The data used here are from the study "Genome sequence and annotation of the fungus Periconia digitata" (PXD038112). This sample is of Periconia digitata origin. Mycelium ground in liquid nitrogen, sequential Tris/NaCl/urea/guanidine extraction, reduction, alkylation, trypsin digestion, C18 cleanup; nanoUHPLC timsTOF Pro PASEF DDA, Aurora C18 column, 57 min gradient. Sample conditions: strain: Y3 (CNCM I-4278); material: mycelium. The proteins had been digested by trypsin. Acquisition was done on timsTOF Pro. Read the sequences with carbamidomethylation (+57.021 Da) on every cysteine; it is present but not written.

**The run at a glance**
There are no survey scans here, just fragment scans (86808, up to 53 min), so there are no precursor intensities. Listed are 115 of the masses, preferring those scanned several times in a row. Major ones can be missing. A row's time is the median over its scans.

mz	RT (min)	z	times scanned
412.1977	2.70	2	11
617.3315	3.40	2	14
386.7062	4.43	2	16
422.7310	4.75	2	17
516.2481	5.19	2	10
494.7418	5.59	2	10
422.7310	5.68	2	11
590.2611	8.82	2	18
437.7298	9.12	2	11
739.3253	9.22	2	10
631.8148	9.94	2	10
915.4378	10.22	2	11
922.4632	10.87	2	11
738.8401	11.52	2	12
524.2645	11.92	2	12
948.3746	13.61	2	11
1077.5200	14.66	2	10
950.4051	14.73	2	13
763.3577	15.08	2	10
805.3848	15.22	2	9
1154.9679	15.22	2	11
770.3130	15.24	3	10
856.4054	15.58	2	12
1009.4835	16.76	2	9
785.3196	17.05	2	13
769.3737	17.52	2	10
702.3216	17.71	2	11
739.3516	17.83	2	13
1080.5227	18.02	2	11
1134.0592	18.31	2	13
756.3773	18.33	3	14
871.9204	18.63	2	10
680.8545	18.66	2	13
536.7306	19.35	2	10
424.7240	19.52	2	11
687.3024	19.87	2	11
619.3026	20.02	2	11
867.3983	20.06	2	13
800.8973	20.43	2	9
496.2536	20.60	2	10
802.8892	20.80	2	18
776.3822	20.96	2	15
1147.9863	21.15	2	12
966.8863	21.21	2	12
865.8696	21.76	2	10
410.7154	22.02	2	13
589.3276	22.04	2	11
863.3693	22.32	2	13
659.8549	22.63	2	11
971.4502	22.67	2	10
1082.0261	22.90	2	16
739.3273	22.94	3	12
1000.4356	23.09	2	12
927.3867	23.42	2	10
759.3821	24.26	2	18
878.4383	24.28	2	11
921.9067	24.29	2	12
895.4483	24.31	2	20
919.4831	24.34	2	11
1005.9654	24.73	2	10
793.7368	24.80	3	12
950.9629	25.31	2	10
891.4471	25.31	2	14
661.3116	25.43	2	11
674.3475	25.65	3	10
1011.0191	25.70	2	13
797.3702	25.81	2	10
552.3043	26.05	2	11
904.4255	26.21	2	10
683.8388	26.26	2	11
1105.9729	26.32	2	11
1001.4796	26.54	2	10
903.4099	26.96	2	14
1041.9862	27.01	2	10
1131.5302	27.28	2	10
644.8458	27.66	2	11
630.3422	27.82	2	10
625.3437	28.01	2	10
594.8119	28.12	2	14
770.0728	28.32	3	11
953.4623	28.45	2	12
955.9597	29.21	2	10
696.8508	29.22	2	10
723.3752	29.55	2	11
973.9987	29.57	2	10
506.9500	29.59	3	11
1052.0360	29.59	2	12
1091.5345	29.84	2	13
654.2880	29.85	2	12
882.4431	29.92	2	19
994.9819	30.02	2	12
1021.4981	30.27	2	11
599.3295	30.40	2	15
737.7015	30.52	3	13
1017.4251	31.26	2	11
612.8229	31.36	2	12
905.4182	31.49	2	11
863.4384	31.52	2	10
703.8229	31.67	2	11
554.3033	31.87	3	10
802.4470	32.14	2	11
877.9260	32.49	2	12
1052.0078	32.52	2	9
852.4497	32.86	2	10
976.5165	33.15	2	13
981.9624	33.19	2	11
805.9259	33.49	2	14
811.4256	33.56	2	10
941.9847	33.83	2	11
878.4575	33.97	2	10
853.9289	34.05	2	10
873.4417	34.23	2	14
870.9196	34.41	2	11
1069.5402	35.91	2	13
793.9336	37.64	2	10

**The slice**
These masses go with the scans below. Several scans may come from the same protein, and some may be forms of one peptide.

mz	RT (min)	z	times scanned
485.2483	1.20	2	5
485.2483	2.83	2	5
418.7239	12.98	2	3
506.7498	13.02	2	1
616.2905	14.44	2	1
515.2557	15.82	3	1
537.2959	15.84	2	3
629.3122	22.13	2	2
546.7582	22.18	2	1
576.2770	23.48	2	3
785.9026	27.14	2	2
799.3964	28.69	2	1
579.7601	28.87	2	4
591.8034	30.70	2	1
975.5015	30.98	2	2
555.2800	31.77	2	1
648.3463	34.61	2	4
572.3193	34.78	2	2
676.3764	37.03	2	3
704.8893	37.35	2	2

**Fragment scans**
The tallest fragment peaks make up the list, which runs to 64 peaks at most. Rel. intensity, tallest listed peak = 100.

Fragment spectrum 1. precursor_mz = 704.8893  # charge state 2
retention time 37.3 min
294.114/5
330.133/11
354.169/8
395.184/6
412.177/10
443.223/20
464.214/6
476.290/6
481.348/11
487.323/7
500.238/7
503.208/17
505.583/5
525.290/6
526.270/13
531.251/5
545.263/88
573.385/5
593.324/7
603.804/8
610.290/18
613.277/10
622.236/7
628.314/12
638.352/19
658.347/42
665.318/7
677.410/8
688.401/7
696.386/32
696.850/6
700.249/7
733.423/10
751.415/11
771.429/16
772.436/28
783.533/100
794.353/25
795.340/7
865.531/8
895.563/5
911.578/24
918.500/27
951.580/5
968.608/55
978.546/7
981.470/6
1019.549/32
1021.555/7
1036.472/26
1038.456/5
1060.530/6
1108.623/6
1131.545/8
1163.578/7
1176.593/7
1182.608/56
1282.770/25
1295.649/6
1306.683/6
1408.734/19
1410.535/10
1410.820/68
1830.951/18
Best candidate: ILYTFLLPGSER - 0.99
Protein: RGS domain-containing protein (PDIGIT_LOCUS12645, A0A9W4XSX8)
Peak assignments: y5 at 545.263, b5 at 638.352, y6 at 658.347, p-NH3(2+) at 696.386, b6-H2O at 733.423, y7 at 771.429, y8 at 918.500, y9 at 1019.549, y10 at 1182.608

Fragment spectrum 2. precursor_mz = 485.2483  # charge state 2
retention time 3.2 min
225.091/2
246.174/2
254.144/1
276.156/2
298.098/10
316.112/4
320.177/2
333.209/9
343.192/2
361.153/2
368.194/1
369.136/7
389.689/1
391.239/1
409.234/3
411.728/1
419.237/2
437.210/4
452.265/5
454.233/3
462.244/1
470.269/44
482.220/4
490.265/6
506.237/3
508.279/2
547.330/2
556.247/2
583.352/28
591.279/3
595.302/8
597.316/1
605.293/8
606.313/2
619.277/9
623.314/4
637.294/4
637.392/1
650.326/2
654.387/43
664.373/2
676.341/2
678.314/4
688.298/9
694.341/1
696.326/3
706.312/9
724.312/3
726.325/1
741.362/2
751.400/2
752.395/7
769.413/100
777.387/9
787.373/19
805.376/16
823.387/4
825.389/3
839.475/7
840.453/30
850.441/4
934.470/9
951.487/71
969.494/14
Best candidate: EADAIHSVK - 0.99
Protein: Acyl carrier protein (PDIGIT_LOCUS8051, A0A9W4UHH8)
Peak assignments: b3-H2O at 298.098, b3 at 316.112, y3 at 333.209, b4-H2O at 369.136, y8-H2O(2+) at 411.728, int DAIH at 437.210, y4 at 470.269, b5-H2O at 482.220, y5 at 583.352, b6-H2O at 619.277, b6 at 637.294, y6 at 654.387, a7 at 696.326, b7-H2O at 706.312, b7 at 724.312, y7-H2O at 751.400, y7-NH3 at 752.395, y7 at 769.413, b8-H2O at 805.376, b8 at 823.387, y8 at 840.453, p at 969.494

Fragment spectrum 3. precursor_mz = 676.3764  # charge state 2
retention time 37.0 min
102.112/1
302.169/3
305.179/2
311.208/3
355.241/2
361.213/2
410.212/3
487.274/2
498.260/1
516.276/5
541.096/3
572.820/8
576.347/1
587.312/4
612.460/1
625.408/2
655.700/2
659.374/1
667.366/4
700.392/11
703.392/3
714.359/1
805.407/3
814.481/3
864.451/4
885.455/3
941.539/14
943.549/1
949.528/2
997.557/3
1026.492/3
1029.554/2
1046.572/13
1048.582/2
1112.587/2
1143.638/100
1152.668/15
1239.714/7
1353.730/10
Best candidate: (ac)-ASPIQLIAPNGTK - 0.99
Protein: aldehyde dehydrogenase (NAD(+)) (PDIGIT_LOCUS9178, A0A9W4UKU6)
Peak assignments: y3 at 305.179, y5-H2O at 498.260, y5 at 516.276, y11(2+) at 576.347, y6 at 587.312, p-H2O(2+) at 667.366, y7 at 700.392, y9 at 941.539, b10-H2O at 1029.554

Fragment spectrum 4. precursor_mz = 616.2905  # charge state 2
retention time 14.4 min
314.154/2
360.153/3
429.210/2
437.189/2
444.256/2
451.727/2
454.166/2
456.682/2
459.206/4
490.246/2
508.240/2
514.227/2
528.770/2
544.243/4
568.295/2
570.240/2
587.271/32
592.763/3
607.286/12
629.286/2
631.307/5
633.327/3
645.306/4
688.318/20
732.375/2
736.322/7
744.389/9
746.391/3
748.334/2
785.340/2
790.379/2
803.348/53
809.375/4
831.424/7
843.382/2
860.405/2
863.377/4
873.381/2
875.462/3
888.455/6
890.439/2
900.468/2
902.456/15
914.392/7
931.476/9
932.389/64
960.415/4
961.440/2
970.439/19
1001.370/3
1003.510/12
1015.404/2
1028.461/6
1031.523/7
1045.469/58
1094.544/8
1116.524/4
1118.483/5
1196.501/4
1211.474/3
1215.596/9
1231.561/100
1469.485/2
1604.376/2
Best candidate: SVIEDTPEADR - 0.95
Protein: RGS domain-containing protein (PDIGIT_LOCUS12645, A0A9W4XSX8)
Peak assignments: int IEDT at 459.206, y9-H2O(2+) at 514.227, y5-NH3 at 570.240, y5 at 587.271, p-H2O(2+) at 607.286, b6 at 645.306, y6 at 688.318, y7-H2O at 785.340, y7 at 803.348, y8-H2O at 914.392, y8 at 932.389, y9-NH3 at 1028.461, y9 at 1045.469

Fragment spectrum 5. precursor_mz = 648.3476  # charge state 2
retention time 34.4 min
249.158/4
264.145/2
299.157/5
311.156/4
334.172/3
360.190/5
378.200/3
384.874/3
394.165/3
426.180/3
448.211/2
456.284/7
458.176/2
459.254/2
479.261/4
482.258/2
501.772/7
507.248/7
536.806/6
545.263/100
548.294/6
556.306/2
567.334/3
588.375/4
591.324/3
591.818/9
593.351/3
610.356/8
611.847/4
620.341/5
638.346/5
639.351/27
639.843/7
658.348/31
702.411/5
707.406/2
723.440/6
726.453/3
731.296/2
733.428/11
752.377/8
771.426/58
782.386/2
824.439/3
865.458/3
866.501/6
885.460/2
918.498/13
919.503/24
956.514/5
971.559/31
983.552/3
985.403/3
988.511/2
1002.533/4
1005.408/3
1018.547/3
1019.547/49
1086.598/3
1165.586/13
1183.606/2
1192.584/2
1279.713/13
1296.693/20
Compared with scan 1, this peptide measures about 113.08 Da lighter. Shared peaks include scan 1's y5, y6, y7, y8 and y9.
Best candidate: LYTFLLPGSER - 0.99
Protein: RGS domain-containing protein (PDIGIT_LOCUS12645, A0A9W4XSX8)
Peak assignments: a2 at 249.158, b3-H2O at 360.190, b3 at 378.200, y4 at 448.211, y5 at 545.263, a5 at 610.356, b5-H2O at 620.341, b5 at 638.346, p-H2O(2+) at 639.351, p-NH3(2+) at 639.843, y6 at 658.348, b6-H2O at 733.428, y7 at 771.426, y8 at 918.498, y9 at 1019.547, y10-NH3 at 1165.586

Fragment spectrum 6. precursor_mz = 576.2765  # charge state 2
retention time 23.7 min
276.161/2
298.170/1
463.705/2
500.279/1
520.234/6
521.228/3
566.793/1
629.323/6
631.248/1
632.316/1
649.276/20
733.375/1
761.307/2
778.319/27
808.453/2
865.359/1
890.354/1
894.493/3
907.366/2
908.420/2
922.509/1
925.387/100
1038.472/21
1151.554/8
Best candidate: ILFEEDETR - 0.99
Protein: Uncharacterized protein (PDIGIT_LOCUS13276, A0A9W4USE4)
Peak assignments: y4 at 520.234, y5 at 649.276, y6 at 778.319, y7 at 925.387, y8 at 1038.472, p at 1151.554

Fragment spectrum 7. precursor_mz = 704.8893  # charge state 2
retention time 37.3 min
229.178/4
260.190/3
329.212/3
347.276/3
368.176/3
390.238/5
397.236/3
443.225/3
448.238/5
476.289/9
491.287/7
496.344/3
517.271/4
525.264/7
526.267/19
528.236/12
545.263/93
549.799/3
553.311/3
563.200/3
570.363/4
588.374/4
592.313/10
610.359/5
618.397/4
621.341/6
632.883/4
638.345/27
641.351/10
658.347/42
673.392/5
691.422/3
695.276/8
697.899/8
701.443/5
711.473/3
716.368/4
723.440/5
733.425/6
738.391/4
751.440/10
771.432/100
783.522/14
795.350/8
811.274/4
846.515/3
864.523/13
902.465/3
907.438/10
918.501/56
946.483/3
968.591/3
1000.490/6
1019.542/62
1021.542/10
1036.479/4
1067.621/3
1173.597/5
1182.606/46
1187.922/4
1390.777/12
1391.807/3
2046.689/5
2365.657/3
The same precursor as scan 1 and at about the same time. The peaks in common include scan 1's b5, y5, y6, y7, y8, y9 and y10.
Best candidate: ILYTFLLPGSER - 0.99
Protein: RGS domain-containing protein (PDIGIT_LOCUS12645, A0A9W4XSX8)
Peak assignments: b3 at 390.238, b4 at 491.287, int LYTF at 525.264, y5-NH3 at 528.236, y5 at 545.263, a5 at 610.359, b5 at 638.345, y6 at 658.347, a6 at 723.440, b6-H2O at 733.425, b6 at 751.440, y7 at 771.432, b7-H2O at 846.515, b7 at 864.523, y8 at 918.501, y9 at 1019.542, y10 at 1182.606

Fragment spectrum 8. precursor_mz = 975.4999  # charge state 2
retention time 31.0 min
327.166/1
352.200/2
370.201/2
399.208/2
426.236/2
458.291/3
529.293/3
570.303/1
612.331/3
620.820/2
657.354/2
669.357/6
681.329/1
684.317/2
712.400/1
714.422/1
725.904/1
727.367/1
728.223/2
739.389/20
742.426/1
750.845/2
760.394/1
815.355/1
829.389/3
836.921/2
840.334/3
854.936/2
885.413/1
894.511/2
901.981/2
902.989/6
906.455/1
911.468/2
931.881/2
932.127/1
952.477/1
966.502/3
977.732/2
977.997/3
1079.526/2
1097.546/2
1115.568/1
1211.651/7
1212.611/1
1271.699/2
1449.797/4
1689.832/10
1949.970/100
Best candidate: no peptide assigned

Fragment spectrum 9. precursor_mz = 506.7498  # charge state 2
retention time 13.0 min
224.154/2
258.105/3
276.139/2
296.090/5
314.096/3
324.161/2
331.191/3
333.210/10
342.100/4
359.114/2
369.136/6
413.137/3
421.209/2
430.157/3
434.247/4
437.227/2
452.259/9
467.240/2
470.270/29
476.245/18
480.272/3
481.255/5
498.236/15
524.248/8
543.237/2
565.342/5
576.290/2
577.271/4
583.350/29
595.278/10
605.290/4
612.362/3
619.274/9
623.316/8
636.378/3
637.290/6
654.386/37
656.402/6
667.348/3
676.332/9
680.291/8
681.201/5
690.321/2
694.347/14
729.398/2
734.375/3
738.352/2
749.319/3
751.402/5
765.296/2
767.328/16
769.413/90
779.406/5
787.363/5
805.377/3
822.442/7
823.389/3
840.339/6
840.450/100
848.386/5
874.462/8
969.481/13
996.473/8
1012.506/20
Compared with scan 2, this peptide measures about 43.00 Da heavier. Shared peaks include scan 2's y3, y4, y5, y6, y7 and y8. Moved by the same mass: that scan's b3 to 359.114, b6 to 680.291, b7 to 767.328.
Best candidate: (carb)-EADAIHSVK - 0.90
Protein: Acyl carrier protein (PDIGIT_LOCUS8051, A0A9W4UHH8)
Peak assignments: int ADA at 258.105, int HSV at 324.161, y3 at 333.210, b3 at 359.114, b4 at 430.157, y4-H2O at 452.259, y4 at 470.270, p-NH3(2+) at 498.236, b5 at 543.237, y5-H2O at 565.342, y5 at 583.350, y6-H2O at 636.378, y6 at 654.386, b6 at 680.291, b7-H2O at 749.319, y7-H2O at 751.402, b7 at 767.328, y7 at 769.413, y8-H2O at 822.442, y8 at 840.450, b8-H2O at 848.386

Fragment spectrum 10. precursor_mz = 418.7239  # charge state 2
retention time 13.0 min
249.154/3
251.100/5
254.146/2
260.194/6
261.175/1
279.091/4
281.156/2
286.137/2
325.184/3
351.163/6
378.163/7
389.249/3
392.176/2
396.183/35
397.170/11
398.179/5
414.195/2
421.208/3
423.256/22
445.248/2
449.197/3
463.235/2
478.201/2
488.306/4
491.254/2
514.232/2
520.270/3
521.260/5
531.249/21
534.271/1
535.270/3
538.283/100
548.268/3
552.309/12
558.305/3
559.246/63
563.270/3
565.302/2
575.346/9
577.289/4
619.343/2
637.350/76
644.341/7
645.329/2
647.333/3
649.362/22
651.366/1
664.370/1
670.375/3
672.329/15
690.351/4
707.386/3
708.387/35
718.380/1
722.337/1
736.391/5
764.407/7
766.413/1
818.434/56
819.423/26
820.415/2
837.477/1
Best candidate: QAVDYIK - 0.99
Protein: Acyl carrier protein (PDIGIT_LOCUS8051, A0A9W4UHH8)
Peak assignments: y2 at 260.194, b3-H2O at 281.156, int AVD at 286.137, int VDY at 378.163, int DYI at 392.176, b4-H2O at 396.183, b4-NH3 at 397.170, b4 at 414.195, y3 at 423.256, int AVDY at 449.197, y4-H2O at 520.270, y4-NH3 at 521.260, y4 at 538.283, b5-H2O at 559.246, y5-H2O at 619.343, y5 at 637.350, b6-H2O at 672.329, y6 at 708.387

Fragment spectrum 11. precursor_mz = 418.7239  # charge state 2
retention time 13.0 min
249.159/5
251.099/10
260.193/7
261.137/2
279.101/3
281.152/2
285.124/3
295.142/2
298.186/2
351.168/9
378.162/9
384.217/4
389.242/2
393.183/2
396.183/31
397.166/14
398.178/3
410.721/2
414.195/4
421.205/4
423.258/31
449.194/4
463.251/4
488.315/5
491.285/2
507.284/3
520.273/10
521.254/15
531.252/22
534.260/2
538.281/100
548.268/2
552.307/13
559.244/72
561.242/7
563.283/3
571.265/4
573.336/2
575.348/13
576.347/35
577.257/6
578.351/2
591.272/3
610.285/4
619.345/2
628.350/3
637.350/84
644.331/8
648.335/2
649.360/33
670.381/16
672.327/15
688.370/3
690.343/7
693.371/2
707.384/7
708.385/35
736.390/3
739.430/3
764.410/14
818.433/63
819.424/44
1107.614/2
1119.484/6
The same precursor as scan 10 and at about the same time. Shared peaks include scan 10's b4, y2, y3, y4, y5 and y6.
Best candidate: QAVDYIK - 0.99
Protein: Acyl carrier protein (PDIGIT_LOCUS8051, A0A9W4UHH8)
Peak assignments: y2 at 260.193, y4-NH3(2+) at 261.137, int VDY at 378.162, b4-H2O at 396.183, b4-NH3 at 397.166, b4 at 414.195, y3 at 423.258, y4-H2O at 520.273, y4-NH3 at 521.254, y4 at 538.281, b5-H2O at 559.244, b5 at 577.257, y5-H2O at 619.345, y5 at 637.350, b6-H2O at 672.327, b6 at 690.343, y6 at 708.385

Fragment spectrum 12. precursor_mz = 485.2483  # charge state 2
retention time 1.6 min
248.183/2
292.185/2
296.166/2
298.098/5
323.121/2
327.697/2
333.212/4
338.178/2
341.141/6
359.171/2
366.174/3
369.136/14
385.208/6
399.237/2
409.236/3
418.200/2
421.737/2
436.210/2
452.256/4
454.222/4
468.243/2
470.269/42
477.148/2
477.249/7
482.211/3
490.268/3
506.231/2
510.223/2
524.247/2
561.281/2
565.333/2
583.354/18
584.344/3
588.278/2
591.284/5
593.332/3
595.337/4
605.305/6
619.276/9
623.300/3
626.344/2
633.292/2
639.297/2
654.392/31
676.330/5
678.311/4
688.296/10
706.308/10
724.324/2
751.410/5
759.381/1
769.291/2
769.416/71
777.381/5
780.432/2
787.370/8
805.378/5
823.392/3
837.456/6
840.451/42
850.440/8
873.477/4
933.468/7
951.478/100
The same precursor as scan 2, but 2 min earlier. The peaks in common include scan 2's b7, b8, y3, y4, y5, y6, y7 and y8.
Best candidate: EADAIHSVK - 0.99
Protein: Acyl carrier protein (PDIGIT_LOCUS8051, A0A9W4UHH8)
Peak assignments: y5(2+) at 292.185, b3-H2O at 298.098, y6(2+) at 327.697, y3 at 333.212, int IHS at 338.178, b4-H2O at 369.136, y7(2+) at 385.208, y4-H2O at 452.256, y4 at 470.269, y5 at 583.354, b6-H2O at 619.276, y6 at 654.392, b7-H2O at 706.308, b7 at 724.324, y7-H2O at 751.410, y7 at 769.416, b8-H2O at 805.378, b8 at 823.392, y8 at 840.451

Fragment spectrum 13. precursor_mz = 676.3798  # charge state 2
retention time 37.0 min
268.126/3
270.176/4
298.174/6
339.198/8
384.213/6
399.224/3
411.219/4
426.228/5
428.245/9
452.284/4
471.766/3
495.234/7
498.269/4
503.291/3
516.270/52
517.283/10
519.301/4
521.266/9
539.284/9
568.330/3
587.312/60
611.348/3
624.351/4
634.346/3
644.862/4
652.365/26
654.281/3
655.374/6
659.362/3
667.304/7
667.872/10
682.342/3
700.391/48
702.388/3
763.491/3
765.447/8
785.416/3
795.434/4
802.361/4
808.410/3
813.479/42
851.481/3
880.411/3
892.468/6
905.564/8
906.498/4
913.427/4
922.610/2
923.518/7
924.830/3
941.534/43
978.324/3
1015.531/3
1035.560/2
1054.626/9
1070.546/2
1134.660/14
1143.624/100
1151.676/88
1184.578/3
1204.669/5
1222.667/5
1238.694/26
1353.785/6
Same precursor as scan 3 and at about the same time. Shared peaks include that scan's y5, y6, y7 and y9.
Best candidate: (ac)-ASPIQLIAPNGTK - 0.99
Protein: aldehyde dehydrogenase (NAD(+)) (PDIGIT_LOCUS9178, A0A9W4UKU6)
Peak assignments: int SPI at 298.174, b4 at 411.219, int PIQL at 452.284, y5-H2O at 498.269, y5 at 516.270, y10-NH3(2+) at 519.301, b5-H2O at 521.266, b5 at 539.284, y6 at 587.312, y12-NH3(2+) at 611.348, b6-H2O at 634.346, b6 at 652.365, p-NH3(2+) at 667.872, y7 at 700.391, b7 at 765.447, y8 at 813.479, y9-H2O at 923.518, y9 at 941.534, y10 at 1054.626, y11-NH3 at 1134.660, y11 at 1151.676, y12 at 1238.694

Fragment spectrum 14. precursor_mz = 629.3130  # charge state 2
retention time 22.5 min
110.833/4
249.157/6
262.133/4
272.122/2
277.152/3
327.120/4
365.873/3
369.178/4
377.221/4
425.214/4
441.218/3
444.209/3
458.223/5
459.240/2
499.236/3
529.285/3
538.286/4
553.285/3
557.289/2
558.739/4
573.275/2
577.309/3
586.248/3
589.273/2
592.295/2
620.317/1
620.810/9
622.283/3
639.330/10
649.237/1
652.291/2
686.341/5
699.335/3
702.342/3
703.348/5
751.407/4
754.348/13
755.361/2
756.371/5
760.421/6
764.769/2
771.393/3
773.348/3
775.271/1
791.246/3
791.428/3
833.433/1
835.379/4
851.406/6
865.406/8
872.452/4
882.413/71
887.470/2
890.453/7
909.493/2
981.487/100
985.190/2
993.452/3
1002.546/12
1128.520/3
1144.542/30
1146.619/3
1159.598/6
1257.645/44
Best candidate: IYVQDTIYDK - 0.99
Protein: aldehyde dehydrogenase (NAD(+)) (PDIGIT_LOCUS9178, A0A9W4UKU6)
Peak assignments: a2 at 249.157, b2 at 277.152, int QDTI at 458.223, y4 at 538.286, p-H2O(2+) at 620.317, y5 at 639.330, b6-H2O at 702.342, y6 at 754.348, b7 at 833.433, y7 at 882.413, y8 at 981.487, y9 at 1144.542

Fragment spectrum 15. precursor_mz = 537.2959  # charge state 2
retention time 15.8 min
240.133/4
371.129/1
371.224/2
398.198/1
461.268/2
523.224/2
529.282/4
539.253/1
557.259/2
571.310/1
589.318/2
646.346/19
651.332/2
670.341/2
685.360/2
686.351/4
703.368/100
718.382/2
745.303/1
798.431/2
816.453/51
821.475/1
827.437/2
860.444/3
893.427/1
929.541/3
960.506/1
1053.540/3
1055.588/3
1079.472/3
Best candidate: LVTGGNAKEGK - 0.30; or none of these - 0.70
Protein: aldehyde dehydrogenase (NAD(+)) (PDIGIT_LOCUS9178, A0A9W4UKU6), if the peptide is right
Peak assignments: b4 at 371.224, y4 at 461.268, y6 at 646.346, y7-H2O at 685.360, y7 at 703.368, y10 at 960.506

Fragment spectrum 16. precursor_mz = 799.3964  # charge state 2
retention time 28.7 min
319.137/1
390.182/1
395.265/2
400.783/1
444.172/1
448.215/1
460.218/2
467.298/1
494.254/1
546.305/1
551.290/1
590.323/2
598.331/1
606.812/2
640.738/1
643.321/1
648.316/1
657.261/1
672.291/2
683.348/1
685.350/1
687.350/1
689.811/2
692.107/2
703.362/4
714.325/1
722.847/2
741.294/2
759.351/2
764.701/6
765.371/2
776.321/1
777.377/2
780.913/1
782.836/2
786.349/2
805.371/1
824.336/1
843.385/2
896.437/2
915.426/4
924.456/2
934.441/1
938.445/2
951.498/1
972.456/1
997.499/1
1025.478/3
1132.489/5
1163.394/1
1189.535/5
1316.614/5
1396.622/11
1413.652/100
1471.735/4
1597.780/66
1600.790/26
Best candidate: no confident match

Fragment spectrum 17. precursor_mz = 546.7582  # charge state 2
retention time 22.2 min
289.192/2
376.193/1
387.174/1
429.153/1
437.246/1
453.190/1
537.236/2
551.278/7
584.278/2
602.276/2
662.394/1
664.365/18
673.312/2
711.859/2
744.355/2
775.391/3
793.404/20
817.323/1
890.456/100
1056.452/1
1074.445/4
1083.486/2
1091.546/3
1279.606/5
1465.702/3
Best candidate: SDPELFDAAK - 0.99
Protein: RGS domain-containing protein (PDIGIT_LOCUS12645, A0A9W4XSX8)
Peak assignments: y5 at 551.278, int PELFD at 602.276, y6 at 664.365, int PELFDA at 673.312, y7-H2O at 775.391, y7 at 793.404, y8 at 890.456

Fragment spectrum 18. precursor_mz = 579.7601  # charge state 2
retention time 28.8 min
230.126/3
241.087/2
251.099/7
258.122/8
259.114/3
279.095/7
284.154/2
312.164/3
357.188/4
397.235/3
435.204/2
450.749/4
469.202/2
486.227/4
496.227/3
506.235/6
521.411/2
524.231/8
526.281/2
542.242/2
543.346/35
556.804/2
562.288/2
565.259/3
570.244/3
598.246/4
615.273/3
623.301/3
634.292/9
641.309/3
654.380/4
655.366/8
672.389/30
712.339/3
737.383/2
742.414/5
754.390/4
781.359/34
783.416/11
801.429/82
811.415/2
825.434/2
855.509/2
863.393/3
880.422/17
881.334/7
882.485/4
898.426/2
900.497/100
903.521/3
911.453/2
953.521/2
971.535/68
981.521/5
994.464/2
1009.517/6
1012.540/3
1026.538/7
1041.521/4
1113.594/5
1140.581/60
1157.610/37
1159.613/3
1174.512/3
Best candidate: DYVFQAMER - 0.90
Protein: RGS domain-containing protein (PDIGIT_LOCUS12645, A0A9W4XSX8)
Peak assignments: a2 at 251.099, b2 at 279.095, y4 at 506.235, y5 at 634.292, y6 at 781.359, y7-NH3 at 863.393, y7 at 880.422
Likely co-fragmented peptide: WAVEEPSVLK [z=2] - b2 at 258.122, b3 at 357.188, b4 at 486.227, y5 at 543.346, b5 at 615.273, y6 at 672.389, y7 at 801.429, b8 at 898.426, y8 at 900.497, y9 at 971.535

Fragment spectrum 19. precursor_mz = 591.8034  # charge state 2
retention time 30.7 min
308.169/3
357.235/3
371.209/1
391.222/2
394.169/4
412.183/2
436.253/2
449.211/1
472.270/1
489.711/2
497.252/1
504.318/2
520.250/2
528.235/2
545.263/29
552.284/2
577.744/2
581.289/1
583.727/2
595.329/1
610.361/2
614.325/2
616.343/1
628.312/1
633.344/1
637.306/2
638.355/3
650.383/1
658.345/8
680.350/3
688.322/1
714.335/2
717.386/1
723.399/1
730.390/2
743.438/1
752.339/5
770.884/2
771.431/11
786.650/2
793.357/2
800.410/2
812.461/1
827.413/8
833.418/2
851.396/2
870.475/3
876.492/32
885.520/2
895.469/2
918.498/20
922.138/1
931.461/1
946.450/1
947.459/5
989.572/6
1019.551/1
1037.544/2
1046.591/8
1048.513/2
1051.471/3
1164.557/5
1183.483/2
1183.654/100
Against scan 5, the neutral mass is about 113.09 Da lighter. Recurring here: scan 5's y5, y6, y7, y8 and y9.
Best candidate: YTFLLPGSER - 0.99
Protein: RGS domain-containing protein (PDIGIT_LOCUS12645, A0A9W4XSX8)
Peak assignments: b3-H2O at 394.169, b3 at 412.183, y5-NH3 at 528.235, y5 at 545.263, b5 at 638.355, y6 at 658.345, b6-H2O at 717.386, y7 at 771.431, y8 at 918.498, y9 at 1019.551

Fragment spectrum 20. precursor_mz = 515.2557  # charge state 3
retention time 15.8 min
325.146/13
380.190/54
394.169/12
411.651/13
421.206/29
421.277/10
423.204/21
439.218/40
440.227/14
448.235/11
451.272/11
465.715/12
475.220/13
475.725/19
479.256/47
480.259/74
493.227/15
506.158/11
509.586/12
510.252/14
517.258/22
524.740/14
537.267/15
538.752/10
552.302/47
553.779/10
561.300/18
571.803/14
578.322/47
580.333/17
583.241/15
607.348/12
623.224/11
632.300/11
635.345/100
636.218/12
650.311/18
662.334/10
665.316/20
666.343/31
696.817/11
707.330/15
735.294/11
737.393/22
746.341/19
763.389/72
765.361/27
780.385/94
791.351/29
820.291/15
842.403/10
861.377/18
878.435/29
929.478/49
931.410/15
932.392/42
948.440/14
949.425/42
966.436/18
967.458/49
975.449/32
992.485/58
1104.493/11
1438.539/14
Best candidate: unassigned

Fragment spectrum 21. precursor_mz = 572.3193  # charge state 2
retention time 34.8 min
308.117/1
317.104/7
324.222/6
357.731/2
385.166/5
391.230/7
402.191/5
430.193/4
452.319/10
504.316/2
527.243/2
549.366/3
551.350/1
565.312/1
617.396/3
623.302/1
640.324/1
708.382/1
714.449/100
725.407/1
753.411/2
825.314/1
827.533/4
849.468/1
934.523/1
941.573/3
Best candidate: not identified

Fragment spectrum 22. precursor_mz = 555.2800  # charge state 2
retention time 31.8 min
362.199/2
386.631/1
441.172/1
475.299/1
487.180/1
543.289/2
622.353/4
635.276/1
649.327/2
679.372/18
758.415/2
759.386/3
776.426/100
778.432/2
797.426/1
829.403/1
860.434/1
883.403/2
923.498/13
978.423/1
Best candidate: DAFPGFLQSK - 0.99
Protein: RGS domain-containing protein (PDIGIT_LOCUS12645, A0A9W4XSX8)
Peak assignments: y3 at 362.199, int PGFLQ at 543.289, y5 at 622.353, b6 at 635.276, y6 at 679.372, y7-H2O at 758.415, y7-NH3 at 759.386, y7 at 776.426, y8 at 923.498

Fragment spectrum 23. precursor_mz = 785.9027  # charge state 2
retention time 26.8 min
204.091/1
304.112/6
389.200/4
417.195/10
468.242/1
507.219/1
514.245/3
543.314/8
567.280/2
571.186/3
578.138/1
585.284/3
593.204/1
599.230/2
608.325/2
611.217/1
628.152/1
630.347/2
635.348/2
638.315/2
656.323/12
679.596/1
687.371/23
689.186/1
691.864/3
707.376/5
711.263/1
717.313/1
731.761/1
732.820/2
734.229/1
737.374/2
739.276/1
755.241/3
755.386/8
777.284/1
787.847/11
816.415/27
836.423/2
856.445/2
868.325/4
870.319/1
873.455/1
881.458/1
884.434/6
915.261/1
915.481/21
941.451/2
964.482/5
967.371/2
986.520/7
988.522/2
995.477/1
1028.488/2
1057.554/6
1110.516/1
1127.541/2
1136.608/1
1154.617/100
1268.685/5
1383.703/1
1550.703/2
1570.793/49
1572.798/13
Best candidate: STDLPAAVEGSPSLAR - 0.99
Protein: Polyketide synthase (PDIGIT_LOCUS11656, A0A9W4XUV4)
Peak assignments: b3 at 304.112, a4 at 389.200, b4 at 417.195, int PAAVE at 468.242, b5 at 514.245, y5 at 543.314, b6-H2O at 567.280, b6 at 585.284, y6 at 630.347, b7-H2O at 638.315, b7 at 656.323, y7 at 687.371, y14(2+) at 691.864, b8-H2O at 737.374, b8 at 755.386, y8 at 816.415, b9 at 884.434, y9 at 915.481, b10 at 941.451, y10 at 986.520, b11 at 1028.488, y11 at 1057.554, y12-H2O at 1136.608, y12 at 1154.617, p at 1570.793

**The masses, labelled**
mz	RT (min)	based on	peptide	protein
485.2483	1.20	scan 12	EADAIHSVK	Acyl carrier protein (A0A9W4UHH8)
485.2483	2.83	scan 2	EADAIHSVK	Acyl carrier protein (A0A9W4UHH8)
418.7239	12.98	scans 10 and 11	QAVDYIK	Acyl carrier protein (A0A9W4UHH8)
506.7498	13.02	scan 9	(carb)-EADAIHSVK	Acyl carrier protein (A0A9W4UHH8)
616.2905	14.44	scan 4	SVIEDTPEADR	RGS domain-containing protein (A0A9W4XSX8)
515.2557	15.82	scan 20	unknown	-
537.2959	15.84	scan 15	LVTGGNAKEGK (only a guess)	aldehyde dehydrogenase (NAD(+)) (A0A9W4UKU6), if the peptide is right
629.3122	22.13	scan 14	IYVQDTIYDK	aldehyde dehydrogenase (NAD(+)) (A0A9W4UKU6)
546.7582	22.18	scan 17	SDPELFDAAK	RGS domain-containing protein (A0A9W4XSX8)
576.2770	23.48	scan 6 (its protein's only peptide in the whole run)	ILFEEDETR	Uncharacterized protein (A0A9W4USE4) (rests on one peptide)
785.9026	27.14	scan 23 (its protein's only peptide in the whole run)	STDLPAAVEGSPSLAR	Polyketide synthase (A0A9W4XUV4) (rests on one peptide)
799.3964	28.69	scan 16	unknown	-
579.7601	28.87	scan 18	DYVFQAMER	RGS domain-containing protein (A0A9W4XSX8)
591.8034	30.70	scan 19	YTFLLPGSER	RGS domain-containing protein (A0A9W4XSX8)
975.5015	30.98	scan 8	unknown	-
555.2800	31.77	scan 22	DAFPGFLQSK	RGS domain-containing protein (A0A9W4XSX8)
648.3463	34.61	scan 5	LYTFLLPGSER	RGS domain-containing protein (A0A9W4XSX8)
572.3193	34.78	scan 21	unknown	-
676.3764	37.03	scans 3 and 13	(ac)-ASPIQLIAPNGTK	aldehyde dehydrogenase (NAD(+)) (A0A9W4UKU6)
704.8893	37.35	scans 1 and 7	ILYTFLLPGSER	RGS domain-containing protein (A0A9W4XSX8)

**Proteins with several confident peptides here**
- Scans 1, 4, 5, 7, 17, 18, 19 and 22: 7 peptides of RGS domain-containing protein (PDIGIT_LOCUS12645, A0A9W4XSX8). These scans cover residues 72-82, 183-194 and 217-245 of its 366 residues.
- Scans 2, 9, 10, 11 and 12: 2 peptides of Acyl carrier protein (PDIGIT_LOCUS8051, A0A9W4UHH8). These scans cover residues 85-100 of its 133 residues.
- Scans 3, 13 and 14: 2 peptides of aldehyde dehydrogenase (NAD(+)) (PDIGIT_LOCUS9178, A0A9W4UKU6). These scans cover residues 2-14 and 305-314 of its 523 residues. Scan 15 may belong here too.